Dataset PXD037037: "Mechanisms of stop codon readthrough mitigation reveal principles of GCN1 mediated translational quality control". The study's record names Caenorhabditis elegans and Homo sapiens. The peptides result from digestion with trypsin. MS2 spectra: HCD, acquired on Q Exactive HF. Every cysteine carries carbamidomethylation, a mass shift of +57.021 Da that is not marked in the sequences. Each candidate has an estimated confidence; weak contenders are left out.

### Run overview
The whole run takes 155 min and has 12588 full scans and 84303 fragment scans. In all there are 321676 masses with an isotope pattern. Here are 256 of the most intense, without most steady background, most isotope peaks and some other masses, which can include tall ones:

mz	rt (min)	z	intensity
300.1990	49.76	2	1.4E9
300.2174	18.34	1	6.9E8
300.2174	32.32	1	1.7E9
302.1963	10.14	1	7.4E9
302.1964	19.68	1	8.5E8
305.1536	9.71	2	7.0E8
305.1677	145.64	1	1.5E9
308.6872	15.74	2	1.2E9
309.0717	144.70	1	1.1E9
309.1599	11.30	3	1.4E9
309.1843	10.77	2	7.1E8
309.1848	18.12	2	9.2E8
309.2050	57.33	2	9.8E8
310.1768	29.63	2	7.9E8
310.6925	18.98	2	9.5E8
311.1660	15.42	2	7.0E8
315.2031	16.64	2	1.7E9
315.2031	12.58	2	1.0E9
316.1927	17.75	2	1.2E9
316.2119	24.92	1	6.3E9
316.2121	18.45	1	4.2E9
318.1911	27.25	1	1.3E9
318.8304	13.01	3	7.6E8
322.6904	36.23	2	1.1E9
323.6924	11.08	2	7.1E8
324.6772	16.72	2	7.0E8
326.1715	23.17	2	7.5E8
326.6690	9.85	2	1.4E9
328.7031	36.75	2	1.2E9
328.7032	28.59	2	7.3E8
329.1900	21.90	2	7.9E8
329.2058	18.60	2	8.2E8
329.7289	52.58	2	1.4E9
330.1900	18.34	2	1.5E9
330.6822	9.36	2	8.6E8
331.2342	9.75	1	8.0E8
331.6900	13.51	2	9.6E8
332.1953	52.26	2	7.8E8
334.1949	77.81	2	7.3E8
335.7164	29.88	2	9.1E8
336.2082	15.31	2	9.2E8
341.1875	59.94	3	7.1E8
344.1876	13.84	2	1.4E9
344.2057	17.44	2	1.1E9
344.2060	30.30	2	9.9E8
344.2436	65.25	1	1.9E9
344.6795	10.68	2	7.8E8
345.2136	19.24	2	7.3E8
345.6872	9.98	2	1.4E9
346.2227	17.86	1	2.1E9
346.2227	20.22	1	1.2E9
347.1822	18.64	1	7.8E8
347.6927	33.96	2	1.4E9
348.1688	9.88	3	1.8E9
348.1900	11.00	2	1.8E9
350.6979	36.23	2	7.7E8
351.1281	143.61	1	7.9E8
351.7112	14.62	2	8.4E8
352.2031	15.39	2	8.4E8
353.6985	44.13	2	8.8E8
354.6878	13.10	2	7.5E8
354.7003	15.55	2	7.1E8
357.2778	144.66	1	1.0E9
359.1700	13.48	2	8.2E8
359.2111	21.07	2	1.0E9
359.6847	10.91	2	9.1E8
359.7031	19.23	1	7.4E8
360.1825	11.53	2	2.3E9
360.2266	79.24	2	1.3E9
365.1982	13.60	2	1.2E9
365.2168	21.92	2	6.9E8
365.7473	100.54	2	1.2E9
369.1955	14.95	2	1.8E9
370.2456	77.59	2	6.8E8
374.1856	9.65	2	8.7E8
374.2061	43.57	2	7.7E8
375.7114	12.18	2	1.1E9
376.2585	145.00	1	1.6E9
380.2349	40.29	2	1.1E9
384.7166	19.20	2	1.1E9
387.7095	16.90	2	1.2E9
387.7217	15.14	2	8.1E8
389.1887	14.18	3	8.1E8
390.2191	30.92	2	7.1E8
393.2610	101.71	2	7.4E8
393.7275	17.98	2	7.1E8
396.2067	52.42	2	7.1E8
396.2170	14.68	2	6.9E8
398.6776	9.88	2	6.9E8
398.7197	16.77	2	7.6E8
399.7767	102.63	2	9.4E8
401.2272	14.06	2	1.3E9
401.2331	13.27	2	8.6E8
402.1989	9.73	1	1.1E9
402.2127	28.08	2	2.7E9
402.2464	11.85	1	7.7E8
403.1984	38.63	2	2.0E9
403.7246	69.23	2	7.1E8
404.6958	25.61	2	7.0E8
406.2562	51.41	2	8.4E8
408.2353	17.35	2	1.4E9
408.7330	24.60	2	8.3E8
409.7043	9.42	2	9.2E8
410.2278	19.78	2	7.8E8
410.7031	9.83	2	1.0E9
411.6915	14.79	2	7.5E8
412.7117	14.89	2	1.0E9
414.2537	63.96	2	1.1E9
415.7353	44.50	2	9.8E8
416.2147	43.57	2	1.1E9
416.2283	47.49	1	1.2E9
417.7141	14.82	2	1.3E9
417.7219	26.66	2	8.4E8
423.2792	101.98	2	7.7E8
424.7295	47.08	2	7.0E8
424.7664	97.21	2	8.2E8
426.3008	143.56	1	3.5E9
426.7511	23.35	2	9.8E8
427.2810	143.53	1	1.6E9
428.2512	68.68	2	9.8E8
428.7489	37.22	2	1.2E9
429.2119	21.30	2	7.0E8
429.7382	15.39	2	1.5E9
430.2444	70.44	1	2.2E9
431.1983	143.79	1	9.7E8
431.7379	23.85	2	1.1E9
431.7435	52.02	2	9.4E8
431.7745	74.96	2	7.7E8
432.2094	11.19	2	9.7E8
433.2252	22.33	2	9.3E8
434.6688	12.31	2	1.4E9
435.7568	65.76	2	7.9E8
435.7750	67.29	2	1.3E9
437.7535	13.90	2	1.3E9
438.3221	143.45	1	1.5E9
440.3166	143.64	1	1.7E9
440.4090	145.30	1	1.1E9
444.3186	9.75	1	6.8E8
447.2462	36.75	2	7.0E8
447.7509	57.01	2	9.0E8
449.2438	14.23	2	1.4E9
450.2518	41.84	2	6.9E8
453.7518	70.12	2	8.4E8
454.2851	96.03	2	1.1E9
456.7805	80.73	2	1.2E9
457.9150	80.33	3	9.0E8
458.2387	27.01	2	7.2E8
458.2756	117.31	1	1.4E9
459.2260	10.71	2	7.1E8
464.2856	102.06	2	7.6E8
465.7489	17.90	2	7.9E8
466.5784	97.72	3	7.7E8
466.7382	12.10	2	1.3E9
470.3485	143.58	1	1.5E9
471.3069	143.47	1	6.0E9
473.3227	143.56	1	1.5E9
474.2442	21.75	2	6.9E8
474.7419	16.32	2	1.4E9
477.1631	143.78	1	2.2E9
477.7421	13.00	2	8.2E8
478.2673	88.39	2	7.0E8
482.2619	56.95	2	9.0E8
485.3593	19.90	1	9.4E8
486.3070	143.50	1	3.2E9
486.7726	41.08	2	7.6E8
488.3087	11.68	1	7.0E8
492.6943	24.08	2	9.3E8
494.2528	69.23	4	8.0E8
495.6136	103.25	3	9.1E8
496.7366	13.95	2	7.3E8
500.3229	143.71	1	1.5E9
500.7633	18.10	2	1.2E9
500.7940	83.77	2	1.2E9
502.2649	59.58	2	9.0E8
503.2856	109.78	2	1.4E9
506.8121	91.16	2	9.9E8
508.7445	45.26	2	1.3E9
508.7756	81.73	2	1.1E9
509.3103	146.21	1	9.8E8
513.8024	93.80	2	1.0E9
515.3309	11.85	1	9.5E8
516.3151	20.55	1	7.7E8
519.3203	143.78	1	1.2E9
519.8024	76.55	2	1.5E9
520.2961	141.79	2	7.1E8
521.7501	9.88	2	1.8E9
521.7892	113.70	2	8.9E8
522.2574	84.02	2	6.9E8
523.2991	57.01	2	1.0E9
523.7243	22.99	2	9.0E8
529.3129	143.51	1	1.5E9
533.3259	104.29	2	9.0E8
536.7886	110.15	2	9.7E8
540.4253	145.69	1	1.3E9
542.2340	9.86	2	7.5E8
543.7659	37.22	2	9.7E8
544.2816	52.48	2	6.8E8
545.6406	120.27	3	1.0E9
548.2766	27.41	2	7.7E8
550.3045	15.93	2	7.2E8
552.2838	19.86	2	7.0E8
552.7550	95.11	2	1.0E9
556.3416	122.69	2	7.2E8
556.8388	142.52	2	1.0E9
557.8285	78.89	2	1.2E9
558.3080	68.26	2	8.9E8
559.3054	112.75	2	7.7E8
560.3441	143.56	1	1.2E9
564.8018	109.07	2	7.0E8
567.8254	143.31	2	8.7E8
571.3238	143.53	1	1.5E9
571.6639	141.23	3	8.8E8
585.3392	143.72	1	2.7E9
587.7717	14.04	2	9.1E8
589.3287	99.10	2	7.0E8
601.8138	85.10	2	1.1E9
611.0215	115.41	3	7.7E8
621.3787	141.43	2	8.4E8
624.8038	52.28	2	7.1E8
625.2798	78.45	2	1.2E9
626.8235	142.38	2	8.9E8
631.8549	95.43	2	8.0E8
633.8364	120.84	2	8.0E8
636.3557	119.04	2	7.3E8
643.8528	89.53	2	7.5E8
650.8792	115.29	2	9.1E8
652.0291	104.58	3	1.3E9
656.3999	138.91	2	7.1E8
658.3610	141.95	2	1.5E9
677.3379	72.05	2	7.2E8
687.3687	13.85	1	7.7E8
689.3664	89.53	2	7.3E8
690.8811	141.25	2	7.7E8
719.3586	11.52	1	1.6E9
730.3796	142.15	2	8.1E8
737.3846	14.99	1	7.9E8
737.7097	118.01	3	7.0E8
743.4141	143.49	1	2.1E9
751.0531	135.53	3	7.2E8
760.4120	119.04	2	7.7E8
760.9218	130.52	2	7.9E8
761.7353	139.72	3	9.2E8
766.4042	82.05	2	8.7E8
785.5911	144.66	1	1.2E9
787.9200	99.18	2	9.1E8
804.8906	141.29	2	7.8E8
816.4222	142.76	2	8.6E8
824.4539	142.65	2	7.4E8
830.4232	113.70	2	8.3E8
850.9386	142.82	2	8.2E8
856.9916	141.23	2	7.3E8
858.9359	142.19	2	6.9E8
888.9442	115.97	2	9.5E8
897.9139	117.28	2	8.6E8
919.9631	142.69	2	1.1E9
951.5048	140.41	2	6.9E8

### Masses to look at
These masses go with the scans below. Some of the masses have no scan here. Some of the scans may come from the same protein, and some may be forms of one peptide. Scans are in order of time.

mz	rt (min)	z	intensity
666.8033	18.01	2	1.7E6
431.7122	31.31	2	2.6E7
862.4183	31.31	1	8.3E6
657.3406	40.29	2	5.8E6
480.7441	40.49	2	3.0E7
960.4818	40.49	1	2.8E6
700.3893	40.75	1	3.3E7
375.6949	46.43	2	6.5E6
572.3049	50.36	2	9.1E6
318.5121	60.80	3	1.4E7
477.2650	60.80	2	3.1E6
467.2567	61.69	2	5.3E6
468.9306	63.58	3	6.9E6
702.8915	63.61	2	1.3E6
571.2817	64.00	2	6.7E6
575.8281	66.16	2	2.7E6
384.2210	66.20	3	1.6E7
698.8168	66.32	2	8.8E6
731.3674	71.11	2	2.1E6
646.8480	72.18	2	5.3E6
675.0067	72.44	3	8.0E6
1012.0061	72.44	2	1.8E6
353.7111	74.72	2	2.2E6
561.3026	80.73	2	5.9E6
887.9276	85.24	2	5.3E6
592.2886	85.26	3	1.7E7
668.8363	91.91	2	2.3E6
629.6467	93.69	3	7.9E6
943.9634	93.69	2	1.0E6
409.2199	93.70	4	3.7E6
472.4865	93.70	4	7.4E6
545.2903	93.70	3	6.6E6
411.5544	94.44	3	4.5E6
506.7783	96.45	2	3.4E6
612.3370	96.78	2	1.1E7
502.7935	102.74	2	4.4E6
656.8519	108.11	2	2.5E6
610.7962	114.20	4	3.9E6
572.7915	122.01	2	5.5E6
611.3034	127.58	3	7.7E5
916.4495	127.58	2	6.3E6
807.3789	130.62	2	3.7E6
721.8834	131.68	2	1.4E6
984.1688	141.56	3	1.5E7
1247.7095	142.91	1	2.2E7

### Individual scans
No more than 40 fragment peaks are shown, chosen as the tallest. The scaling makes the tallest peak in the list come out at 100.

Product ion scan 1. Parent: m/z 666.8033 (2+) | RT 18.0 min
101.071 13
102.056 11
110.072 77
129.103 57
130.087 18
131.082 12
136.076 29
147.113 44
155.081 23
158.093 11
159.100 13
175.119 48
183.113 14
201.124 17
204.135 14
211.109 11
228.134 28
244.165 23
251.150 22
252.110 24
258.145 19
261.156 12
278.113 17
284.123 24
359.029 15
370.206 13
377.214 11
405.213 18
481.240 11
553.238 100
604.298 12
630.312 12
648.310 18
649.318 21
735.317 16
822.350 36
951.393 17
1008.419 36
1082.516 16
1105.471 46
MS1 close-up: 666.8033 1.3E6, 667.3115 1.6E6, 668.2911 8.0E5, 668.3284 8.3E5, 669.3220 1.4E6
Matched peaks: 101.071 is imm Q | 102.056 is imm E | 158.093 is y1-NH3 | 175.119 is y1 | 211.109 is b2-NH3 | 228.134 is b2 | 284.123 is internal PGE | 553.238 is y10++ | 735.317 is y6 | 822.350 is y7 | 951.393 is y8 | 1008.419 is y9 | 1105.471 is y10
Proposed sequence: INPGESGCTQNR
Conf.: 0.99
From: BPTI/Kunitz inhibitor domain-containing protein (CELE_K10D3.4, Q21418)

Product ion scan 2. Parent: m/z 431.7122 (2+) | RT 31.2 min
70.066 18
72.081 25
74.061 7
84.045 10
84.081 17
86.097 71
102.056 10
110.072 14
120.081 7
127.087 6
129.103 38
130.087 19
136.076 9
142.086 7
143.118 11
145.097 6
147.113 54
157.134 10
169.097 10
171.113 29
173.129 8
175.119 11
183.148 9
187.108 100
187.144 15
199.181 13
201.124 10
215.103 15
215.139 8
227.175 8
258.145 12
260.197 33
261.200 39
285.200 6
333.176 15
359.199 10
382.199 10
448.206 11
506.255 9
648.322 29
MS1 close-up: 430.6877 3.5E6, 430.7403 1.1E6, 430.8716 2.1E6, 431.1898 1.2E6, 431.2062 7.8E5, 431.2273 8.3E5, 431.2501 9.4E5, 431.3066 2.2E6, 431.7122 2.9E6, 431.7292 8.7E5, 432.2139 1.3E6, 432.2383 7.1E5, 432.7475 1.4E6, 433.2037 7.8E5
Matched peaks: 72.081 is imm V | 84.045 is imm E-H2O | 84.081 is imm K-NH3 | 86.097 is imm L/I | 102.056 is imm E | 129.103 is y1-H2O | 130.087 is y1-NH3 | 147.113 is y1 | 173.129 is internal SI-CO | 187.108 is a2 | 201.124 is internal SI | 215.103 is b2 | 258.145 is y2-H2O | 333.176 is y3 | 448.206 is y4 | 648.322 is y6
Proposed sequence: DVSIDGEK
Conf.: 0.98
From: Serine palmitoyltransferase 1 (sptl-1, P91079)

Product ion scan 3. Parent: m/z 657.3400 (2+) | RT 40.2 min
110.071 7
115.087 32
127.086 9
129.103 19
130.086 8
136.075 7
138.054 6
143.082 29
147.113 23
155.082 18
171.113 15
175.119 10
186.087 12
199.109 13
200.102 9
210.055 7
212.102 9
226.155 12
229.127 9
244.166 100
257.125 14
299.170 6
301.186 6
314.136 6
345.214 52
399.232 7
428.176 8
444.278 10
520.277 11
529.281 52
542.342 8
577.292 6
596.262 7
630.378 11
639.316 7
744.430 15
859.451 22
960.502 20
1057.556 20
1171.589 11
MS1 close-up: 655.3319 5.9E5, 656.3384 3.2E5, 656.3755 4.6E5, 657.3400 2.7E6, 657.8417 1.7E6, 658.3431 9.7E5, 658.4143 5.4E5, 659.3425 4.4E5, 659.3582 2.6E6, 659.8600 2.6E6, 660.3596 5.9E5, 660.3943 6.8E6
Matched peaks: 115.087 is a2 | 127.086 is internal GP-CO | 129.103 is y1-H2O | 130.086 is y1-NH3 | 143.082 is b2 | 147.113 is y1 | 155.082 is internal GP | 171.113 is internal PT-CO | 186.087 is internal AGG | 199.109 is internal PT | 200.102 is b3 | 212.102 is internal GGP | 226.155 is y2-H2O | 244.166 is y2 | 257.125 is b4 | 314.136 is internal PTD | 345.214 is y3 | 428.176 is internal PTDN | 444.278 is y4 | 520.277 is y10-H2O++ | 529.281 is y10++ | 577.292 is y12-H2O++ | 630.378 is y6 | 744.430 is y7 | 859.451 is y8 | 960.502 is y9 | 1057.556 is y10 | 1171.589 is y12
Proposed sequence: AAGGPTDNSVVTPK
Conf.: 0.99
From: thiosulfate sulfurtransferase (mpst-3, H9G340)

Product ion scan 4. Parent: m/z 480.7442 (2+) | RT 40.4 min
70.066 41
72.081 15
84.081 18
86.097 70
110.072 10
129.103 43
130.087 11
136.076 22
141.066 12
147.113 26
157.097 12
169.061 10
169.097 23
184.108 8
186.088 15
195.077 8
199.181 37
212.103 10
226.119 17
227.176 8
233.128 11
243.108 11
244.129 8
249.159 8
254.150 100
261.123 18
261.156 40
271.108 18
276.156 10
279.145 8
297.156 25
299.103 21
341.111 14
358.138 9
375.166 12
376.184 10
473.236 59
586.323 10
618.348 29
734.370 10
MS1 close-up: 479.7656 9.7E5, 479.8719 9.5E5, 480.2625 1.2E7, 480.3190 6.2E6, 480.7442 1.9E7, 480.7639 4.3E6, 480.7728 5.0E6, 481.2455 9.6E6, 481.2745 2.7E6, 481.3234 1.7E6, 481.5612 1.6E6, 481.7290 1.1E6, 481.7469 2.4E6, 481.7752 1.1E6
Matched peaks: 70.066 is imm P | 84.081 is imm K-NH3 | 86.097 is imm L/I | 129.103 is y1-H2O | 130.087 is y1-NH3 | 136.076 is imm Y | 147.113 is y1 | 184.108 is a2 | 195.077 is b2-NH3 | 212.103 is b2 | 233.128 is internal PY-CO | 244.129 is y2-NH3 | 261.123 is internal PY | 261.156 is y2 | 358.138 is b3-NH3 | 375.166 is b3 | 376.184 is y3 | 473.236 is y4 | 586.323 is y5
Proposed sequence: NPYIPDNK
Conf.: 0.99
From: C-type LECtin (hrg-11.2, Q19853)

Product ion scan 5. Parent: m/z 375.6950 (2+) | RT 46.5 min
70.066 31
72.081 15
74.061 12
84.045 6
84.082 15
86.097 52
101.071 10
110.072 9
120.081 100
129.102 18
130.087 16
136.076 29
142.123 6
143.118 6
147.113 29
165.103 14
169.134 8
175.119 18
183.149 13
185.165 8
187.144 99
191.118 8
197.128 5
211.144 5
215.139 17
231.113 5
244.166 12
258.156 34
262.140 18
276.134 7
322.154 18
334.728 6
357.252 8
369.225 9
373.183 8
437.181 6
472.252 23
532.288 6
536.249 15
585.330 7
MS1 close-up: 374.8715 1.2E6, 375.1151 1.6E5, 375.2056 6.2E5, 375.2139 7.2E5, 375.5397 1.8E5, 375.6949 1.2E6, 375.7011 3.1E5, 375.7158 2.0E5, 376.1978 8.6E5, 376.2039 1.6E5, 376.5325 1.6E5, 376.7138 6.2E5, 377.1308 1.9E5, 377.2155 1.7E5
Matched peaks: 74.061 is a1 | 84.082 is imm K-NH3 | 86.097 is imm L/I | 129.102 is y1-H2O | 130.087 is y1-NH3 | 147.113 is y1 | 187.144 is a2 | 197.128 is b2-H2O | 215.139 is b2 | 536.249 is y5
Proposed sequence: TLTCAGK
Conf.: 0.65
Runners-up: something else, probability 0.35
From: Transmembrane protein 181 (TMEM181, Q9P2C4, Homo sapiens), if the peptide is right

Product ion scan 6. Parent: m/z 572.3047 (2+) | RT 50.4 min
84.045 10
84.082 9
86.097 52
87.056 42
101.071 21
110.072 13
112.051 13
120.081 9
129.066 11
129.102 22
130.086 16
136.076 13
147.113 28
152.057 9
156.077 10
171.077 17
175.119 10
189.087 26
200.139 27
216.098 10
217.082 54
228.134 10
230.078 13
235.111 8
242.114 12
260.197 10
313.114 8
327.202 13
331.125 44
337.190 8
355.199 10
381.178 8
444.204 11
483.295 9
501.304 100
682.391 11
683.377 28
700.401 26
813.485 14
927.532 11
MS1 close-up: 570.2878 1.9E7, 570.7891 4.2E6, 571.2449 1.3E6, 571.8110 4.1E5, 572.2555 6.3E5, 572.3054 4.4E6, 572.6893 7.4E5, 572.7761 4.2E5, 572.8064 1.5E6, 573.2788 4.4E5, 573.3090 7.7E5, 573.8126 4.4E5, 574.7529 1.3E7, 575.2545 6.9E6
Matched peaks: 84.045 is imm Q-NH3 | 84.082 is imm K-NH3 | 86.097 is imm L/I | 87.056 is imm N | 101.071 is imm Q | 129.102 is y1-H2O | 130.086 is y1-NH3 | 147.113 is y1 | 189.087 is a2 | 200.139 is internal NL-CO | 217.082 is b2 | 228.134 is internal NL | 230.078 is internal DN | 242.114 is internal PGS | 260.197 is y2 | 313.114 is b3-H2O | 331.125 is b3 | 355.199 is internal PGSI | 483.295 is y5-H2O | 501.304 is y5 | 682.391 is y7-H2O | 683.377 is y7-NH3 | 700.401 is y7 | 813.485 is y8 | 927.532 is y9
Proposed sequence: TDNLQAPGSIK
Conf.: 0.99
From: Inactive angiotensin-converting enzyme-related protein (acn-1, Q18581)

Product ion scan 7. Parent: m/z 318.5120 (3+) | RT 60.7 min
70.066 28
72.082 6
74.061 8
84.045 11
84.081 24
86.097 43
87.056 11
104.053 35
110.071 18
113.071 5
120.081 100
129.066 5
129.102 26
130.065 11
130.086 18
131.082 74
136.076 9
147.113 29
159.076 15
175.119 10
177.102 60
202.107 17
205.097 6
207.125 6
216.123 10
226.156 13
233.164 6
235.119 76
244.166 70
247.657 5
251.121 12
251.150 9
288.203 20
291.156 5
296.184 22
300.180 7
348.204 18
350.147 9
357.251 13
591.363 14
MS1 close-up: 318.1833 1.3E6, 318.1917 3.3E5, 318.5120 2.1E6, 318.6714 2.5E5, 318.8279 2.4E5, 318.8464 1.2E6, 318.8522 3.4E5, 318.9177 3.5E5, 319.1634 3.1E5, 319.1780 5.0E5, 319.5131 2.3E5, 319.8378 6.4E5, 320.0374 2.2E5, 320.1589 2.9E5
Matched peaks: 70.066 is imm P | 74.061 is y1++ | 84.081 is imm K-NH3 | 86.097 is imm L/I | 110.071 is imm H | 120.081 is imm F | 129.066 is internal AG | 129.102 is y1-H2O | 130.086 is y1-NH3 | 131.082 is a2 | 147.113 is y1 | 159.076 is b2 | 177.102 is internal GF-CO | 205.097 is internal GF | 207.125 is internal PH-CO | 226.156 is y2-H2O | 235.119 is internal PH | 244.166 is y2 | 247.657 is y4++ | 251.150 is internal HL | 296.184 is y5++ | 348.204 is internal PHL | 357.251 is y3 | 591.363 is y5
Proposed sequence: SAGFPHLPK
Conf.: 0.99
From: Inactive angiotensin-converting enzyme-related protein (acn-1, Q18581)

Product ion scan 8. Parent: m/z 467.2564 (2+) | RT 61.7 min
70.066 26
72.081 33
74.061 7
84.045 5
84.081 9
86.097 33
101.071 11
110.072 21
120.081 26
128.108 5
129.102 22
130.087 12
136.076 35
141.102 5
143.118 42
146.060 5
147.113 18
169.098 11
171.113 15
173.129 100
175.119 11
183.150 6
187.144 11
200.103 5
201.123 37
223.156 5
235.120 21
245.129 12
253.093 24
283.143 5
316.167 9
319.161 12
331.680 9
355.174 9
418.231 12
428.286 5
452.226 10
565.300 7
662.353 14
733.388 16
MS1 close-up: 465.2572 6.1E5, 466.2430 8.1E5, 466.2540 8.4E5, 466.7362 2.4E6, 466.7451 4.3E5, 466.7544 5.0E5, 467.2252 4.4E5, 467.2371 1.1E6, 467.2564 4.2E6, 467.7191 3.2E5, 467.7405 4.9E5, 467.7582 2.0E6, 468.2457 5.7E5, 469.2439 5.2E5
Matched peaks: 70.066 is imm P | 72.081 is imm V | 74.061 is a1 | 84.081 is imm K-NH3 | 120.081 is imm F | 129.102 is y1-H2O | 130.087 is y1-NH3 | 141.102 is internal AP-CO | 143.118 is internal VA-CO | 147.113 is y1 | 169.098 is internal AP | 171.113 is internal VA | 173.129 is a2 | 201.123 is b2 | 245.129 is internal PF | 316.167 is internal APF | 319.161 is y3 | 331.680 is y6++ | 418.231 is y4 | 565.300 is y5 | 662.353 is y6 | 733.388 is y7
Proposed sequence: TVAPFVGDK
Conf.: 0.99
From: Zygote defective protein 9 (zyg-9, G5EEM5)

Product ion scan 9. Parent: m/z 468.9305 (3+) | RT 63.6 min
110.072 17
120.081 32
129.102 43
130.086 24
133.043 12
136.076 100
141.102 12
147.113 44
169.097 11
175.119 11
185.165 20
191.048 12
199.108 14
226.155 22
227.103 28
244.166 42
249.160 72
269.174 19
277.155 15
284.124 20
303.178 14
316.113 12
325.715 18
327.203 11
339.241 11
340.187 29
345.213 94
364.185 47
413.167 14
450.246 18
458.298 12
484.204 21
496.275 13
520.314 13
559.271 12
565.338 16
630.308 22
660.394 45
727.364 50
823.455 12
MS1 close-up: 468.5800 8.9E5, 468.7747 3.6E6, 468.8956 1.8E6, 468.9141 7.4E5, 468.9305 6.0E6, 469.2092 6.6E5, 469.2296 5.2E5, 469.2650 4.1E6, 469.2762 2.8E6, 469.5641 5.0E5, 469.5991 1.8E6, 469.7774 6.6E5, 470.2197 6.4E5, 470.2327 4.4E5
Matched peaks: 129.102 is y1-H2O | 130.086 is y1-NH3 | 147.113 is y1 | 226.155 is b2 | 244.166 is y2 | 284.124 is internal PAD | 316.113 is internal ADE | 340.187 is internal PEL | 364.185 is y7++ | 413.167 is internal PADE | 484.204 is internal PADEA | 559.271 is y5 | 565.338 is b5 | 630.308 is y6 | 727.364 is y7
Proposed sequence: PKPELLPADEAPK
Conf.: 0.99
From: Inactive angiotensin-converting enzyme-related protein (acn-1, Q18581)

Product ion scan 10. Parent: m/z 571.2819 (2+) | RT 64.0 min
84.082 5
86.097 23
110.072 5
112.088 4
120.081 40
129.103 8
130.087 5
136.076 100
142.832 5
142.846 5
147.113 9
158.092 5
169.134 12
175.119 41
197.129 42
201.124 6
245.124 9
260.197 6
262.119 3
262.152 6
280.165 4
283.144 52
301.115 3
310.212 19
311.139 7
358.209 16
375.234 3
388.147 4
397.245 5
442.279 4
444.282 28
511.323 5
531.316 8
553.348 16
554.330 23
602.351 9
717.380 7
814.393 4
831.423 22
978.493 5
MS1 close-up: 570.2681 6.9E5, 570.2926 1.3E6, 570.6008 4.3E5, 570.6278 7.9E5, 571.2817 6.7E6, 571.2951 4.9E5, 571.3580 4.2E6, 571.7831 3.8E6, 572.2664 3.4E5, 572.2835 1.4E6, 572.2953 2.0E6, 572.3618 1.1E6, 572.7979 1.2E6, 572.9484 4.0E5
Matched peaks: 84.082 is imm K-NH3 | 86.097 is imm L/I | 120.081 is imm F | 129.103 is y1-H2O | 130.087 is y1-NH3 | 136.076 is imm Y | 147.113 is y1 | 201.124 is internal SL | 260.197 is y2 | 262.119 is internal FN | 283.144 is a2 | 301.115 is internal NDA | 311.139 is b2 | 388.147 is internal NDAS | 444.282 is y4 | 531.316 is y5 | 602.351 is y6 | 717.380 is y7 | 814.393 is y8-NH3 | 831.423 is y8 | 978.493 is y9
Proposed sequence: YFNDASPSLK
Conf.: 0.99
From: Inactive angiotensin-converting enzyme-related protein (acn-1, Q18581)

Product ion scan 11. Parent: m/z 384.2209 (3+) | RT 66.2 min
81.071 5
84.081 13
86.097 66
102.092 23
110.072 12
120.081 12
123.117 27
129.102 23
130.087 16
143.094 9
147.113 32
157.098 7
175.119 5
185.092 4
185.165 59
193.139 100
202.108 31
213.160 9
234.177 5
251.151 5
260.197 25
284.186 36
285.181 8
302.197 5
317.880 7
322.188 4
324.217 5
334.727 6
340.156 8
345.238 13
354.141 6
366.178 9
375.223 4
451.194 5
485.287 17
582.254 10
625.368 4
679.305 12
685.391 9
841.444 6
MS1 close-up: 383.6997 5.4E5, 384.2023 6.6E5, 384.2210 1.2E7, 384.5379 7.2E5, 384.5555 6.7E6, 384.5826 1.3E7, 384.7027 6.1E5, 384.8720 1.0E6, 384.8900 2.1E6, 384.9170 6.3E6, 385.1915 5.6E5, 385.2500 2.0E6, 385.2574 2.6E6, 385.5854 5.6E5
Matched peaks: 84.081 is imm K-NH3 | 86.097 is imm L/I | 110.072 is imm H | 129.102 is y1-H2O | 130.087 is y1-NH3 | 147.113 is y1 | 185.165 is a2 | 213.160 is b2 | 260.197 is y2 | 354.141 is internal SEH | 366.178 is internal HLD | 375.223 is y3 | 451.194 is internal PSEH | 625.368 is y5 | 679.305 is internal PSEHLD | 841.444 is y7
Proposed sequence: LVPSEHLDIK
Conf.: 0.99
From: Inactive angiotensin-converting enzyme-related protein (acn-1, Q18581)

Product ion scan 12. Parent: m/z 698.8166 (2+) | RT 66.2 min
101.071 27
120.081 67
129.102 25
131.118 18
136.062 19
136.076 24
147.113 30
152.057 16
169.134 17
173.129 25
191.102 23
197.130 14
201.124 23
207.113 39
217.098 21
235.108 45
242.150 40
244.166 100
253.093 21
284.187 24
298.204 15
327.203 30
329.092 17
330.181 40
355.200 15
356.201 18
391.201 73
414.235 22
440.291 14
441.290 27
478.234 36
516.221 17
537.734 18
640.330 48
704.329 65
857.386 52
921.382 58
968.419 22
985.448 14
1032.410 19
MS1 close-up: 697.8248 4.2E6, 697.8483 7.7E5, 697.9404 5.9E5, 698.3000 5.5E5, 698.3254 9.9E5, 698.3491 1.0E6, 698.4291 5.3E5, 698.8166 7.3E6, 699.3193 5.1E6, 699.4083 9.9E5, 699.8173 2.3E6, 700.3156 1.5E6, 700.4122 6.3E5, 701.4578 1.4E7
Matched peaks: 101.071 is imm Q | 120.081 is imm F | 129.102 is y1-H2O | 147.113 is y1 | 173.129 is internal SL-CO | 201.124 is internal SL | 207.113 is a2 | 217.098 is b2-H2O | 235.108 is b2 | 242.150 is internal LQ | 327.203 is y3-CH4SO | 330.181 is b3-H2O | 391.201 is y3 | 414.235 is y4-CH4SO | 478.234 is y4 | 516.221 is y9-H2O++ | 640.330 is y6-CH4SO | 704.329 is y6 | 857.386 is y8-CH4SO | 921.382 is y8 | 985.448 is y9-CH4SO | 1032.410 is y9-NH3
Proposed sequence: FSLQGCPESPM(+15.99)K
Conf.: 0.99
From: Serine palmitoyltransferase 1 (sptl-1, P91079)

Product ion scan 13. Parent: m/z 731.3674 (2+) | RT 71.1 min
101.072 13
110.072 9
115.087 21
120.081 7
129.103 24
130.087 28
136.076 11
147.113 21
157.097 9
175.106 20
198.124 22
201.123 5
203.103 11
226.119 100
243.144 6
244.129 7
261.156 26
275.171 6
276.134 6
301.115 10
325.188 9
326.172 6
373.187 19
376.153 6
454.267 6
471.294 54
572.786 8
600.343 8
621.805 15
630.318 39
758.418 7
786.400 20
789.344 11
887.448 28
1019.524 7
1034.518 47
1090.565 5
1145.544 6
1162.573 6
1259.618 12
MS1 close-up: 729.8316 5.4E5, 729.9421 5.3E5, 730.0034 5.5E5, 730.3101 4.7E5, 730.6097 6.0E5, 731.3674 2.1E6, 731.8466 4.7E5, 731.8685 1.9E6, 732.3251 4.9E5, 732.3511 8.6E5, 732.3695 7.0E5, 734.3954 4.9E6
Matched peaks: 101.072 is imm Q | 120.081 is imm F | 129.103 is y1-H2O | 130.087 is y1-NH3 | 147.113 is y1 | 175.106 is a2 | 198.124 is internal PQ-CO | 203.103 is b2 | 226.119 is internal PQ | 243.144 is y2-H2O | 244.129 is y2-NH3 | 261.156 is y2 | 276.134 is internal QF | 325.188 is internal PLN | 373.187 is internal PQF | 454.267 is y4-NH3 | 471.294 is y4 | 572.786 is y10-H2O++ | 621.805 is y11-NH3++ | 630.318 is y11++ | 786.400 is y7 | 887.448 is y8 | 1034.518 is y9 | 1145.544 is y10-NH3 | 1162.573 is y10 | 1259.618 is y11
Proposed sequence: TTPQFTGEEPLNK
Conf.: 0.99
From: thiosulfate sulfurtransferase (mpst-3, H9G340)
Further peaks fit a co-eluting peptide: GDQAANFGNLAQGAK (2+, m/z 731.36): 275.171 is y3 | 301.115 is b3 | 758.418 is y8 | 1019.524 is y10 | 1090.565 is y11

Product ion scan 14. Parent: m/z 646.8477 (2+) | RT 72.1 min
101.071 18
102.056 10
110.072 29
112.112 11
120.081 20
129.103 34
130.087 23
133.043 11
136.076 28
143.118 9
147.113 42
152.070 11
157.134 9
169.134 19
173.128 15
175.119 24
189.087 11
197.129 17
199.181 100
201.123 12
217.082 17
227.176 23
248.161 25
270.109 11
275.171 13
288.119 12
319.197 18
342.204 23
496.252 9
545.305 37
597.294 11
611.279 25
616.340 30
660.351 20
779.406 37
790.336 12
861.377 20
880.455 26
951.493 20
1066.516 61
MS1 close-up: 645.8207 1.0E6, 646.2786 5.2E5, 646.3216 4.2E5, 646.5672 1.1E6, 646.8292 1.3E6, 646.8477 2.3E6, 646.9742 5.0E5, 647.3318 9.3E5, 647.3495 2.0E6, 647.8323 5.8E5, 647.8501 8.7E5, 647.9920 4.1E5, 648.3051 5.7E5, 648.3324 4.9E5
Matched peaks: 136.076 is imm Y | 175.119 is y1 | 199.181 is a2 | 227.176 is b2 | 270.109 is internal DAT-H2O | 288.119 is internal DAT | 342.204 is b3 | 545.305 is y5 | 616.340 is y6 | 779.406 is y7 | 880.455 is y8 | 951.493 is y9 | 1066.516 is y10
Proposed sequence: LIDATYAPTATR
Conf.: 0.99
From: thiosulfate sulfurtransferase (mpst-3, H9G340)

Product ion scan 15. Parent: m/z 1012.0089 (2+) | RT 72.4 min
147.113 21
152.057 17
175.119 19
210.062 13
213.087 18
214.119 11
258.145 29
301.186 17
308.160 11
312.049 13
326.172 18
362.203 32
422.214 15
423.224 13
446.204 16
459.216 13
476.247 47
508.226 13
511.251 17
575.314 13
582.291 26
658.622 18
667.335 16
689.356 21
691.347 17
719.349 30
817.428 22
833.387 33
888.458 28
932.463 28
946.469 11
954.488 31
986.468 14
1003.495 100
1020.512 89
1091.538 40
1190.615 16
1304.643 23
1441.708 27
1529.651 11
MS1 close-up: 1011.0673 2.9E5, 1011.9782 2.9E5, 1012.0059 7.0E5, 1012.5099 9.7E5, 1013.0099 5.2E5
Matched peaks: 147.113 is y1 | 213.087 is b2 | 214.119 is internal NV | 258.145 is y2-NH3 | 308.160 is b3-H2O | 326.172 is b3 | 362.203 is y3 | 422.214 is internal AHNV | 446.204 is internal PAYN | 459.216 is y4-NH3 | 476.247 is y4 | 511.251 is b5 | 575.314 is y5 | 582.291 is b6 | 689.356 is y6 | 691.347 is a7 | 719.349 is b7 | 833.387 is b8 | 932.463 is b9 | 954.488 is y18++ | 986.468 is b10-NH3 | 1003.495 is b10 | 1020.512 is y9 | 1091.538 is y10 | 1190.615 is y11 | 1304.643 is y12 | 1441.708 is y13
Proposed sequence: DPLGQAHNVAPAYNVNSQK
Conf.: 0.99
From: C-type LECtin (hrg-11.2, Q19853)

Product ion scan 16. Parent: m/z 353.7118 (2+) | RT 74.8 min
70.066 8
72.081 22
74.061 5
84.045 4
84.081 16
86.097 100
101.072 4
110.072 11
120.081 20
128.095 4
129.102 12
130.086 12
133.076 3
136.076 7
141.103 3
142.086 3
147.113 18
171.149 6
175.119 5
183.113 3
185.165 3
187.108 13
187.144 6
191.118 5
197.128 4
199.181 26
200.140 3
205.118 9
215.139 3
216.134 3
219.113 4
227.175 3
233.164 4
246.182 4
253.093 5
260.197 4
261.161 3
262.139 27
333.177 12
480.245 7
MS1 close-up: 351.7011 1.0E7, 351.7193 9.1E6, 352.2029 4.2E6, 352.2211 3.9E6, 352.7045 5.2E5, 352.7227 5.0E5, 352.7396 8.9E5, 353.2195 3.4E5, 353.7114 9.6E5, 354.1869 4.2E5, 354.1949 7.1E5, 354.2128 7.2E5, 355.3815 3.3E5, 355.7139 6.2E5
Matched peaks: none made
Proposed sequence: not identified

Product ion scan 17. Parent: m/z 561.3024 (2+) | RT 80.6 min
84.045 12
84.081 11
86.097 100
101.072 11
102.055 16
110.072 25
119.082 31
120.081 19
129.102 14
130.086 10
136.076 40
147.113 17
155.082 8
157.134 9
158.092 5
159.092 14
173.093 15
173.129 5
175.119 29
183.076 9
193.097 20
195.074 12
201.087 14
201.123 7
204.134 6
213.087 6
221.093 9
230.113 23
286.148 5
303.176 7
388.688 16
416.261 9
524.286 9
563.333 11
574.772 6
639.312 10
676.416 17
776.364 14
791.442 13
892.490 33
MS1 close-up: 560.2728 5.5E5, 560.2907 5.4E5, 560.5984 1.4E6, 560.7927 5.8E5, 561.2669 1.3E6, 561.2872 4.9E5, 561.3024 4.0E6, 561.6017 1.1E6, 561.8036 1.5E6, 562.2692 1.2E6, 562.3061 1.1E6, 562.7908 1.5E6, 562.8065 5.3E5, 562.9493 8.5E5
Matched peaks: 84.045 is imm Q-NH3 | 86.097 is imm L/I | 101.072 is imm Q | 120.081 is imm F | 158.092 is y1-NH3 | 175.119 is y1 | 213.087 is b2-NH3 | 230.113 is b2 | 286.148 is y2-NH3 | 303.176 is y2 | 416.261 is y3 | 563.333 is y4 | 676.416 is y5 | 791.442 is y6 | 892.490 is y7
Proposed sequence: TQTDLFLQR
Conf.: 0.99
From: Zygote defective protein 9 (zyg-9, G5EEM5)

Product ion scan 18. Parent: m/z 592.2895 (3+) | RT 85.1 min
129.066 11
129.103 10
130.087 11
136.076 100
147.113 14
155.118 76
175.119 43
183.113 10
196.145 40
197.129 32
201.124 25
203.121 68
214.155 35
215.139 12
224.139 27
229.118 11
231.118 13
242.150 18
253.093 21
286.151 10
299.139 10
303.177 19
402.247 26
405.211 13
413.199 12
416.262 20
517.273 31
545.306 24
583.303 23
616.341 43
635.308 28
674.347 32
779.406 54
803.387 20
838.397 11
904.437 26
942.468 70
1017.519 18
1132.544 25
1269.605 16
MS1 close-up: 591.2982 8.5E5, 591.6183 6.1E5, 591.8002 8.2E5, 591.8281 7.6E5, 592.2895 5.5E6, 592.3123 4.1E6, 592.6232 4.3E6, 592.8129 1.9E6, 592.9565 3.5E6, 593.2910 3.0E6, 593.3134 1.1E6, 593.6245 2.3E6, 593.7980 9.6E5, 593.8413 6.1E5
Matched peaks: 175.119 is y1 | 203.121 is a2 | 231.118 is b2 | 286.151 is y2-NH3 | 303.177 is y2 | 416.262 is y3 | 545.306 is y4 | 635.308 is y10++ | 674.347 is y5 | 803.387 is y6 | 838.397 is y13++ | 904.437 is y7 | 1017.519 is y8 | 1132.544 is y9 | 1269.605 is y10
Proposed sequence: VMFQHDLTEEEIQR
Conf.: 0.99
From: Serine palmitoyltransferase 1 (sptl-1, P91079)

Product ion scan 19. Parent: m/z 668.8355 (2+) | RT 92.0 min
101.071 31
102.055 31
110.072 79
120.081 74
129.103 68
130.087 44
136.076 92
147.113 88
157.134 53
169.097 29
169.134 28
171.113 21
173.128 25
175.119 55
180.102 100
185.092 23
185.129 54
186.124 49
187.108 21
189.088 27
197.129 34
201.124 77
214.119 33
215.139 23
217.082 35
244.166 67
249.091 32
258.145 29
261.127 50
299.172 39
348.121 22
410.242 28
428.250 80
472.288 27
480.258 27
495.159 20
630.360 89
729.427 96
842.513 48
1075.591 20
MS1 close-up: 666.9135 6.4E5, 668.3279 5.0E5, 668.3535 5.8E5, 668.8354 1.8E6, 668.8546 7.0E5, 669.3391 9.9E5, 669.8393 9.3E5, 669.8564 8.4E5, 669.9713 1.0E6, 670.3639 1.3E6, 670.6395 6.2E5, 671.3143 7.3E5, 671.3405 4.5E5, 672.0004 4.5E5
Matched peaks: 175.119 is y1 | 348.121 is b3 | 472.288 is y4 | 495.159 is b4 | 630.360 is y6 | 729.427 is y7 | 842.513 is y8
Proposed sequence: MDTM(+15.99)IVGTPLSR
Conf.: 0.98
From: Zygote defective protein 9 (zyg-9, G5EEM5)

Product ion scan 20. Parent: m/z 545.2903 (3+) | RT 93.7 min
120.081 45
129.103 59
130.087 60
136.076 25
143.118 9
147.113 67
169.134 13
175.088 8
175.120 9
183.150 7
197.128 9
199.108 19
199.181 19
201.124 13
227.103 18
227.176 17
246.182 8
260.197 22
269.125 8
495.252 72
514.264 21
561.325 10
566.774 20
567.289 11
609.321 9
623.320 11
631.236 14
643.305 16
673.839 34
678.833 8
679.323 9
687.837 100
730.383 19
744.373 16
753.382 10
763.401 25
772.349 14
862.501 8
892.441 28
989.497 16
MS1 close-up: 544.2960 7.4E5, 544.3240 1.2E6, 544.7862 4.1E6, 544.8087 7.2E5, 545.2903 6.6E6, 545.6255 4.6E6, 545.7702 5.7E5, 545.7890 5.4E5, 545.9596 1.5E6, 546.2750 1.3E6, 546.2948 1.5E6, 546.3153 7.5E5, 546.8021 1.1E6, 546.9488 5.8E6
Matched peaks: 120.081 is imm F | 129.103 is y1-H2O | 130.087 is y1-NH3 | 147.113 is y1 | 260.197 is y2 | 269.125 is b2-NH3 | 514.264 is b4 | 566.774 is b9++ | 623.320 is b10++ | 643.305 is b5 | 678.833 is b11-H2O++ | 679.323 is b11-NH3++ | 687.837 is b11++ | 744.373 is b12++ | 772.349 is b6
Proposed sequence: ERIDEEFGRIELK
Conf.: 0.99
From: Mitochondrial import inner membrane translocase subunit tim-16 (F45G2.8, O62250)

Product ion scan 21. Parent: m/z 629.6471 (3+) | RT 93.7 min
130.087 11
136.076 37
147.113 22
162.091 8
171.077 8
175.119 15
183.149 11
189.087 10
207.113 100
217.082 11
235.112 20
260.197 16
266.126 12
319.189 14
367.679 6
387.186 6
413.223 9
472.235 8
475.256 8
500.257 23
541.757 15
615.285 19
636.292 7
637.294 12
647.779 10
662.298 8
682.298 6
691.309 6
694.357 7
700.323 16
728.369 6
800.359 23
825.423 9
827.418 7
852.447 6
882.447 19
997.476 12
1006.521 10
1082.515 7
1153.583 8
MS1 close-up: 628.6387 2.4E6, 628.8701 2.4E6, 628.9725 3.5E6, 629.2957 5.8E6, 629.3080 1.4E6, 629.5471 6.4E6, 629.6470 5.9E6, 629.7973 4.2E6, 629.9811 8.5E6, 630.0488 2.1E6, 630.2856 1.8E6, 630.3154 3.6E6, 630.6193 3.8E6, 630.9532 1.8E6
Matched peaks: 130.087 is y1-NH3 | 147.113 is y1 | 207.113 is a2 | 235.112 is b2 | 260.197 is y2 | 266.126 is internal AGH | 367.679 is b7++ | 475.256 is y9++ | 647.779 is b13++ | 682.298 is b14-H2O++ | 691.309 is b14++ | 694.357 is y13++ | 852.447 is y8 | 1006.521 is y10 | 1153.583 is y11
Proposed sequence: SFAGHPHFGPGSDSFVIK
Conf.: 0.99
From: Unconventional myosin-Ie (hum-1, Q19901)

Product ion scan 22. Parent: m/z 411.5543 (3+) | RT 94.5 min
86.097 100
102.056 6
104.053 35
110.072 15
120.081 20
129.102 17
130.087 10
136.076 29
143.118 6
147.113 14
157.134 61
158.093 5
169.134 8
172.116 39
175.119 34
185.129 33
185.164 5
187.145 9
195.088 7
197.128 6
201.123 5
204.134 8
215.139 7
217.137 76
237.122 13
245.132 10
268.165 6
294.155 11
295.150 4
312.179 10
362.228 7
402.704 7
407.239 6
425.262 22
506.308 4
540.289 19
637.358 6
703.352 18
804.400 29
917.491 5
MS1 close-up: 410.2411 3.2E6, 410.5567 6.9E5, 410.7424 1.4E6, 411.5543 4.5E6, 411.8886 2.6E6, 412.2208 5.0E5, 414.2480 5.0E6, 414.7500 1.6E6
Matched peaks: 86.097 is imm L/I | 104.053 is imm M | 110.072 is imm H | 136.076 is imm Y | 157.134 is internal IA-CO | 158.093 is y1-NH3 | 175.119 is y1 | 185.129 is internal IA | 187.145 is internal LT-CO | 197.128 is internal LT-H2O | 215.139 is internal LT | 217.137 is a2 | 245.132 is b2 | 295.150 is y2-NH3 | 312.179 is y2 | 402.704 is y6++ | 425.262 is y3 | 540.289 is y4 | 703.352 is y5 | 804.400 is y6 | 917.491 is y7
Proposed sequence: MIALTYDLHR
Conf.: 0.99
From: RNA-binding protein NOB1 (nobh-1, Q9N3D3)

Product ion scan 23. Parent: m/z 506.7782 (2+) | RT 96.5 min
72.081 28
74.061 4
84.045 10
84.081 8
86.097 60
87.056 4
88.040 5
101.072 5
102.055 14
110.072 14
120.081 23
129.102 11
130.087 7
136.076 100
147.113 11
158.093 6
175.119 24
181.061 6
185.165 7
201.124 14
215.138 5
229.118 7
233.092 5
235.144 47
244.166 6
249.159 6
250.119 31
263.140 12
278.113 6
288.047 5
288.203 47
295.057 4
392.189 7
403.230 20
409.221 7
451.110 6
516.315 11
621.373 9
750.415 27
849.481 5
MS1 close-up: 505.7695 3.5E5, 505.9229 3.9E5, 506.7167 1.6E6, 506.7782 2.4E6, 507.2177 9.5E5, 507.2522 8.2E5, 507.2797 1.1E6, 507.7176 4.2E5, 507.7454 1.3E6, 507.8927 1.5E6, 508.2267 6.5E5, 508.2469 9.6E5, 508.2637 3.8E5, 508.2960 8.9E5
Matched peaks: 72.081 is imm V | 84.045 is imm E-H2O | 86.097 is imm L/I | 102.055 is imm E | 120.081 is imm F | 136.076 is imm Y | 158.093 is y1-NH3 | 175.119 is y1 | 201.124 is internal VE-CO | 229.118 is internal VE | 235.144 is a2 | 263.140 is b2 | 409.221 is y3 | 621.373 is y5 | 750.415 is y6 | 849.481 is y7
Proposed sequence: YVEIVFSR
Conf.: 0.99
From: Unconventional myosin-Ie (hum-1, Q19901)

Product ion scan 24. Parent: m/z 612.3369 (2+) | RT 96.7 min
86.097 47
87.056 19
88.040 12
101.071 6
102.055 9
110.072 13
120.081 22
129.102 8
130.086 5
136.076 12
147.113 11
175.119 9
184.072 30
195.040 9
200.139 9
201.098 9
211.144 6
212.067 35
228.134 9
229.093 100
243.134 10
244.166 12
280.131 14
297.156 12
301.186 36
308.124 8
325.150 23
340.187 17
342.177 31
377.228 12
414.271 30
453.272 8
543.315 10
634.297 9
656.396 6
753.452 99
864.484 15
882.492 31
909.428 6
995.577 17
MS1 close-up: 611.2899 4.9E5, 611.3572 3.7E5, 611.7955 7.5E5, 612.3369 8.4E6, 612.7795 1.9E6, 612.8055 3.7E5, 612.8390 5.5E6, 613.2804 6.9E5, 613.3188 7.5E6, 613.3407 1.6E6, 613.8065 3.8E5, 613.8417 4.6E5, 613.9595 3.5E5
Matched peaks: 86.097 is imm L/I | 87.056 is a1 | 102.055 is imm E | 129.102 is y1-H2O | 130.086 is y1-NH3 | 147.113 is y1 | 200.139 is internal NL-CO | 201.098 is a2 | 211.144 is internal PL | 212.067 is b2-NH3 | 228.134 is internal NL | 229.093 is b2 | 243.134 is internal LE | 244.166 is y2 | 301.186 is y3 | 325.150 is b3-NH3 | 340.187 is internal LEP | 342.177 is b3 | 377.228 is y7++ | 414.271 is y4 | 453.272 is internal LEPL | 543.315 is y5 | 656.396 is y6 | 753.452 is y7 | 864.484 is y8-H2O | 882.492 is y8 | 995.577 is y9
Proposed sequence: NNLEPLELGPK
Conf.: 0.99
From: Histidine ammonia-lyase (haly-1, Q20502)

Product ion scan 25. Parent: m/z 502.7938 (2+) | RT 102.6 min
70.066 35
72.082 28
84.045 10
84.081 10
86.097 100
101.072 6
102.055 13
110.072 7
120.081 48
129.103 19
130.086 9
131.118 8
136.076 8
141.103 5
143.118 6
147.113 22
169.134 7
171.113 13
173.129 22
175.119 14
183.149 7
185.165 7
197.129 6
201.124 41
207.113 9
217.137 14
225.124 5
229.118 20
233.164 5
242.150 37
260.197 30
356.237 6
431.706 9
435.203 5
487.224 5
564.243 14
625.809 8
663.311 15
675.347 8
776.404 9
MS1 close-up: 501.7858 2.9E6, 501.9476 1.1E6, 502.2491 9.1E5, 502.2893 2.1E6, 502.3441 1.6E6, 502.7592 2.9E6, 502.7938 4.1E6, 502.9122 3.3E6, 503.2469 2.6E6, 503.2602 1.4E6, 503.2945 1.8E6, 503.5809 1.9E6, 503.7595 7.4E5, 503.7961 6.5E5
Matched peaks: 84.081 is imm K-NH3 | 86.097 is imm L/I | 129.103 is y1-H2O | 130.086 is y1-NH3 | 143.118 is a2 | 147.113 is y1 | 171.113 is b2 | 260.197 is y2
Proposed sequence: LGSSITWLK
Conf.: 0.90
From: Inactive angiotensin-converting enzyme-related protein (acn-1, Q18581)

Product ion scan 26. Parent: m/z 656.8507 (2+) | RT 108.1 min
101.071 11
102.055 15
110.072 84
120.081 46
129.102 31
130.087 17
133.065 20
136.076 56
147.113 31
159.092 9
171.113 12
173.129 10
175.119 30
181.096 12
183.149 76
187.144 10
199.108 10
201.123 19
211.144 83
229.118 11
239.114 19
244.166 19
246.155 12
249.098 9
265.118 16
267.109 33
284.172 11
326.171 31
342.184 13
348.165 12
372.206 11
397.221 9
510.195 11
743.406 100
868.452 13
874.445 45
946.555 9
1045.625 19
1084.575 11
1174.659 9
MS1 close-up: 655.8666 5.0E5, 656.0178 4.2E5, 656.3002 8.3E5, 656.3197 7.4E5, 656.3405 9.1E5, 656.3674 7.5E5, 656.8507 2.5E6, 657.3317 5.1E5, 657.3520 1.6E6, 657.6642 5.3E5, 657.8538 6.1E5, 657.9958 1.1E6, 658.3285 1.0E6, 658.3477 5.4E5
Matched peaks: 102.055 is imm E | 175.119 is y1 | 201.123 is a2 | 229.118 is b2 | 246.155 is y2 | 326.171 is b3 | 342.184 is internal PIM | 372.206 is y7++ | 743.406 is y7 | 874.445 is y8 | 1084.575 is y10
Proposed sequence: IDPIMPGTLEAR
Conf.: 0.99
From: Zygote defective protein 9 (zyg-9, G5EEM5)

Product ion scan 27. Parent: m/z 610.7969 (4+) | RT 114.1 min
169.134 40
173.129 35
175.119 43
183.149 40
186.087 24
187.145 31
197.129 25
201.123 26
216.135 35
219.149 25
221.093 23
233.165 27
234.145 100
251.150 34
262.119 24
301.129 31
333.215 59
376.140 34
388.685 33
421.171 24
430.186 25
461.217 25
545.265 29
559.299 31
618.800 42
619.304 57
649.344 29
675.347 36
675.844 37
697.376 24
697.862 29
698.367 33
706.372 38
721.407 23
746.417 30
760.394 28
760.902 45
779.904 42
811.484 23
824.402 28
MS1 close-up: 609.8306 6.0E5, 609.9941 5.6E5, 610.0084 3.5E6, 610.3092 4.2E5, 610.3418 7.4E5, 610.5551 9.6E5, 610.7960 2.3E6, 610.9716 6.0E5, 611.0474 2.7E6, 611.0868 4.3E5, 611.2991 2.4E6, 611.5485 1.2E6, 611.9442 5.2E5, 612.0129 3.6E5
Matched peaks: 216.135 is y2-H2O | 221.093 is b2 | 234.145 is y2 | 333.215 is y3 | 421.171 is b4 | 649.344 is y11++ | 697.376 is y12-H2O++ | 697.862 is y12-NH3++ | 698.367 is y12-NH3++ M+1 | 706.372 is y12++ | 746.417 is y6 | 779.904 is y13++
Proposed sequence: YGEAM(+15.99)NSLFNTEAHLHYIVSK
Conf.: 0.90
From: C-type LECtin (hrg-11.2, Q19853)

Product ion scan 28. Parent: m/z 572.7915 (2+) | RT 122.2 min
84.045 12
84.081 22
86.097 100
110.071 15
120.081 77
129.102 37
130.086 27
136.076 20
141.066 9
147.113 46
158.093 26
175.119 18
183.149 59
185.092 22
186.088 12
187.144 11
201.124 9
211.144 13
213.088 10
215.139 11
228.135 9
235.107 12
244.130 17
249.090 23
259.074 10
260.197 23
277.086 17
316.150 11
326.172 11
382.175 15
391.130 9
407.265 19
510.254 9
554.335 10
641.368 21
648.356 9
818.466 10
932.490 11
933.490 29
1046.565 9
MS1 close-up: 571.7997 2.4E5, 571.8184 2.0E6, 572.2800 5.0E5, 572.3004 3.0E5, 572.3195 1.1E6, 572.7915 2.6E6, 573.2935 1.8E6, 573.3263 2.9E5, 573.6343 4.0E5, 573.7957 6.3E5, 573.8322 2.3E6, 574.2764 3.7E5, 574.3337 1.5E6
Matched peaks: 84.045 is imm E-H2O | 84.081 is imm K-NH3 | 86.097 is imm L/I | 120.081 is imm F | 129.102 is y1-H2O | 130.086 is y1-NH3 | 147.113 is y1 | 201.124 is internal IS | 213.088 is b2-CH4SO | 228.135 is internal NI | 235.107 is internal SF | 249.090 is a2 | 259.074 is b2-H2O | 260.197 is y2 | 277.086 is b2 | 382.175 is internal SFF | 391.130 is b3 | 407.265 is y3 | 554.335 is y4 | 641.368 is y5
Proposed sequence: M(+15.99)ENISFFLK
Conf.: 0.99
From: CPN-1 (cpn-1, G5EFB5)

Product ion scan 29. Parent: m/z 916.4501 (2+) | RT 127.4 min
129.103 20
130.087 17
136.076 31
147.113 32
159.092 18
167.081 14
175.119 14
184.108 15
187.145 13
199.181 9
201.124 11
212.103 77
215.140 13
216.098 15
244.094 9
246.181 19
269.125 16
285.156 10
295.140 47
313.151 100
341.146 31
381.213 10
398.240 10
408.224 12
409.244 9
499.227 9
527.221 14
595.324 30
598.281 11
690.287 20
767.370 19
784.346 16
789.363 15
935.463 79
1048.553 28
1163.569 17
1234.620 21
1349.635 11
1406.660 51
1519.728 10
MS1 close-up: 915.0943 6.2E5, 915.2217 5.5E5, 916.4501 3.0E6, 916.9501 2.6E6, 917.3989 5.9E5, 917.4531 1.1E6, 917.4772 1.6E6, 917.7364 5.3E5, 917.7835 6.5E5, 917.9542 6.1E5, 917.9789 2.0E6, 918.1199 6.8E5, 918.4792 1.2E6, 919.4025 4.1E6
Matched peaks: 129.103 is y1-H2O | 130.087 is y1-NH3 | 136.076 is imm Y | 147.113 is y1 | 159.092 is imm W | 184.108 is a2 | 187.145 is internal TI-CO | 212.103 is b2 | 215.140 is internal TI | 216.098 is internal NT | 244.094 is internal GDA | 246.181 is y2 | 285.156 is a3 | 295.140 is b3-H2O | 313.151 is b3 | 341.146 is internal PAGD | 408.224 is b4-H2O | 409.244 is y3 | 527.221 is internal PAGDW | 595.324 is y4 | 598.281 is b6 | 690.287 is internal PAGDWY | 767.370 is y6 | 784.346 is b8 | 935.463 is y8 | 1048.553 is y9 | 1163.569 is y10 | 1234.620 is y11 | 1349.635 is y12 | 1406.660 is y13 | 1519.728 is y14
Proposed sequence: PNTIGDADLPAGDWYVK
Conf.: 0.99
From: C-type LECtin (hrg-11.2, Q19853)

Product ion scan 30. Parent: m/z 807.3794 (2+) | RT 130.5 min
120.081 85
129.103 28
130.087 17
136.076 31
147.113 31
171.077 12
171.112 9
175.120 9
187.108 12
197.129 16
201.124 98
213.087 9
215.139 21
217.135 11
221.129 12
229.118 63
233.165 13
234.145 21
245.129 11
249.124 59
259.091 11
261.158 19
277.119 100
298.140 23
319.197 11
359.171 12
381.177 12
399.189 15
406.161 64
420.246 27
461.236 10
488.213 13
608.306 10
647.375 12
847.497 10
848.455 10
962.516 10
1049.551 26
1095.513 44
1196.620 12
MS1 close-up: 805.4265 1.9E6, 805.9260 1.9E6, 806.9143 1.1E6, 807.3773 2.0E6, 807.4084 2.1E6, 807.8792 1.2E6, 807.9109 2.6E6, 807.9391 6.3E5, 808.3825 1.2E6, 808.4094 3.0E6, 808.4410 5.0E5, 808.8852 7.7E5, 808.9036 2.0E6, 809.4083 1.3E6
Matched peaks: 120.081 is imm F | 129.103 is y1-H2O | 130.087 is y1-NH3 | 147.113 is y1 | 217.135 is internal PF-CO | 245.129 is internal PF | 249.124 is a2 | 259.091 is internal EE | 261.158 is y2 | 277.119 is b2 | 359.171 is internal PFN | 406.161 is b3 | 461.236 is y4 | 488.213 is internal PFNE | 608.306 is y5 | 1095.513 is y9
Proposed sequence: FEEIPFNEFAENK
Conf.: 0.99
From: thiosulfate sulfurtransferase (mpst-3, H9G340)
Further peaks fit a co-eluting peptide: DLSTFSDSLNITATK (2+, m/z 806.91): 229.118 is b2 | 319.197 is y3 | 420.246 is y4 | 647.375 is y6 | 962.516 is y9 | 1049.551 is y10 | 1196.620 is y11

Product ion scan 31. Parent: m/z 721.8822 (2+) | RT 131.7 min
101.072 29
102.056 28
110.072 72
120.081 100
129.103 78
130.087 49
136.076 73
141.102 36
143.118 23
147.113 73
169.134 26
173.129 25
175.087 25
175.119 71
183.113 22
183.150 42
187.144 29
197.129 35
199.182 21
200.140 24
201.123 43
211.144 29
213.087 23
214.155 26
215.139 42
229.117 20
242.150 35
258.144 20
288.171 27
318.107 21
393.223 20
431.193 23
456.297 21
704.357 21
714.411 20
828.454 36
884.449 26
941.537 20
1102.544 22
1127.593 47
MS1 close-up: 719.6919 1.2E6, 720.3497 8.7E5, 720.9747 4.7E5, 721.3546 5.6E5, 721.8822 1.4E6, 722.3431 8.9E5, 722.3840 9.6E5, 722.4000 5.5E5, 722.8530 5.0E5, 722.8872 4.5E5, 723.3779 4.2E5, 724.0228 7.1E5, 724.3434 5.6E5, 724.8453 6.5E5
Matched peaks: 110.072 is imm H | 120.081 is imm F | 175.119 is y1 | 288.171 is a2 | 393.223 is y3 | 431.193 is b3 | 714.411 is y6 | 828.454 is y7 | 941.537 is y8 | 1127.593 is y10
Proposed sequence: LW(+15.99)DALNHAIFAR
Conf.: 0.75
Runners-up: something else, probability 0.25
From: C-type LECtin (hrg-11.2, Q19853), if the peptide is right

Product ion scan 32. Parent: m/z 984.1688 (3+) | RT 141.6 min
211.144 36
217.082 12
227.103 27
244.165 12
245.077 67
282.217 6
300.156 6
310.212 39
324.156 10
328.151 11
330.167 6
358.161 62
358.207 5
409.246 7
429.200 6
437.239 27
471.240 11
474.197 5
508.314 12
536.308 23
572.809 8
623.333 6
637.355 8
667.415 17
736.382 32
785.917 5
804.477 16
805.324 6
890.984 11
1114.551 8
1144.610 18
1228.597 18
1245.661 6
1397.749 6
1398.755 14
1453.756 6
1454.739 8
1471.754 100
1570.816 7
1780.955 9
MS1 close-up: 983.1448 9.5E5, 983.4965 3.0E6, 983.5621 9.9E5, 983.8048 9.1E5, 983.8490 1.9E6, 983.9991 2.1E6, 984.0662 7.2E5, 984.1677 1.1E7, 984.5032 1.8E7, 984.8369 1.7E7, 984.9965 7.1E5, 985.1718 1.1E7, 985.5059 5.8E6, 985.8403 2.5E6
Matched peaks: 211.144 is internal PL | 217.082 is a2 | 227.103 is internal PE | 244.165 is y2 | 245.077 is b2 | 300.156 is internal IAD | 310.212 is internal PLV | 324.156 is internal PEP | 328.151 is internal TPE | 330.167 is a3 | 358.161 is b3 | 358.207 is y3 | 437.239 is internal PEPL | 471.240 is b4 | 474.197 is internal ADWT | 536.308 is internal PEPLV | 572.809 is y10++ | 623.333 is y11++ | 637.355 is internal PLVPET | 667.415 is y6 | 736.382 is y13++ | 785.917 is y14++ | 804.477 is y7 | 890.984 is y16++ | 1144.610 is y10 | 1245.661 is y11 | 1453.756 is y13-H2O | 1454.739 is y13-NH3 | 1471.754 is y13 | 1570.816 is y14 | 1780.955 is y16
Proposed sequence: DELIADWTPEPLVPETPQDHPVLNPK
Conf.: 0.90
From: Serine palmitoyltransferase 1 (sptl-1, P91079)

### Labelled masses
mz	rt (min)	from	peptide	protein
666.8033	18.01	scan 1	INPGESGCTQNR	BPTI/Kunitz inhibitor domain-containing protein (Q21418)
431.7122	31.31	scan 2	DVSIDGEK	sptl-1
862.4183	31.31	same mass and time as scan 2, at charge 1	DVSIDGEK	sptl-1
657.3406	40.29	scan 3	AAGGPTDNSVVTPK	mpst-3
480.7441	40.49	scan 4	NPYIPDNK	hrg-11.2
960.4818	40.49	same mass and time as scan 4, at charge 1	NPYIPDNK	hrg-11.2
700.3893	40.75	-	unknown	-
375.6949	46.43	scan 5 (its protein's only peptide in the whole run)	TLTCAGK (uncertain)	TMEM181, if the peptide is right (rests on one peptide)
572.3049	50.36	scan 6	TDNLQAPGSIK	acn-1
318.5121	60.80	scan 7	SAGFPHLPK	acn-1
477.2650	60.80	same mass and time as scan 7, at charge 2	SAGFPHLPK	acn-1
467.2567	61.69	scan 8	TVAPFVGDK	zyg-9
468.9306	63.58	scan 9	PKPELLPADEAPK	acn-1
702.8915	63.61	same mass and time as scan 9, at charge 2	PKPELLPADEAPK	acn-1
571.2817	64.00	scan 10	YFNDASPSLK	acn-1
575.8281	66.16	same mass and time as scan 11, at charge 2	LVPSEHLDIK	acn-1
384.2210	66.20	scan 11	LVPSEHLDIK	acn-1
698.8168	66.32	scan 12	FSLQGCPESPM(+15.99)K	sptl-1
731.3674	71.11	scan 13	TTPQFTGEEPLNK	mpst-3
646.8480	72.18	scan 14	LIDATYAPTATR	mpst-3
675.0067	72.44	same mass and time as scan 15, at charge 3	DPLGQAHNVAPAYNVNSQK	hrg-11.2
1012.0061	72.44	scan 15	DPLGQAHNVAPAYNVNSQK	hrg-11.2
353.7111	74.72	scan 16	unknown	-
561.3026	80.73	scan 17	TQTDLFLQR	zyg-9
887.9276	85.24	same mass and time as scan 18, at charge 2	VMFQHDLTEEEIQR	sptl-1
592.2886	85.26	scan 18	VMFQHDLTEEEIQR	sptl-1
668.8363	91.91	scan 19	MDTM(+15.99)IVGTPLSR	zyg-9
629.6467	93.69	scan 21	SFAGHPHFGPGSDSFVIK	hum-1
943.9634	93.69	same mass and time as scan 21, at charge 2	SFAGHPHFGPGSDSFVIK	hum-1
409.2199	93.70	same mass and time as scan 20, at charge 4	ERIDEEFGRIELK	F45G2.8
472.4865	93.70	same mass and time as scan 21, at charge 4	SFAGHPHFGPGSDSFVIK	hum-1
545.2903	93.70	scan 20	ERIDEEFGRIELK	F45G2.8
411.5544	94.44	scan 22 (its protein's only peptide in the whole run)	MIALTYDLHR	nobh-1 (rests on one peptide)
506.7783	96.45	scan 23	YVEIVFSR	hum-1
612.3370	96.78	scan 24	NNLEPLELGPK	haly-1
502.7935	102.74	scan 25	LGSSITWLK	acn-1
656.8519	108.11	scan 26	IDPIMPGTLEAR	zyg-9
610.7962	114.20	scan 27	YGEAM(+15.99)NSLFNTEAHLHYIVSK	hrg-11.2
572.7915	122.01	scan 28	M(+15.99)ENISFFLK	cpn-1
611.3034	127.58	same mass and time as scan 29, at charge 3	PNTIGDADLPAGDWYVK	hrg-11.2
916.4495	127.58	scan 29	PNTIGDADLPAGDWYVK	hrg-11.2
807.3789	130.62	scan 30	FEEIPFNEFAENK	mpst-3
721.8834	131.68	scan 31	LW(+15.99)DALNHAIFAR (uncertain)	hrg-11.2, if the peptide is right
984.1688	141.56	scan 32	DELIADWTPEPLVPETPQDHPVLNPK	sptl-1
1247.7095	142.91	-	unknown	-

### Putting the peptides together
- Scans 2, 12, 18 and 32: 4 peptides of Serine palmitoyltransferase 1 (sptl-1, P91079). These scans cover residues 46-71, 80-87, 374-385 and 433-446 of its 458 residues.
- Scans 3, 13, 14 and 30: 4 peptides of thiosulfate sulfurtransferase (mpst-3, H9G340). These scans cover residues 67-78, 192-205, 222-234 and 242-254 of its 352 residues.
- Scans 4, 15, 27 and 29: 4 peptides of C-type LECtin (hrg-11.2, Q19853). These scans cover residues 104-111, 1323-1339, 1670-1690 and 1786-1804 of its 2229 residues. Scan 31 may belong here too.
- Scans 6, 7, 9, 10, 11 and 25: 6 peptides of Inactive angiotensin-converting enzyme-related protein (acn-1, Q18581). These scans cover residues 24-36, 166-176, 206-215, 474-482, 581-590 and 716-724 of its 906 residues.
- Scans 8, 17, 19 and 26: 4 peptides of Zygote defective protein 9 (zyg-9, G5EEM5). These scans cover residues 438-446, 812-820, 1242-1253 and 1366-1377 of its 1415 residues.
- Scans 21 and 23: 2 peptides of Unconventional myosin-Ie (hum-1, Q19901). These scans cover residues 168-175 and 486-503 of its 1100 residues.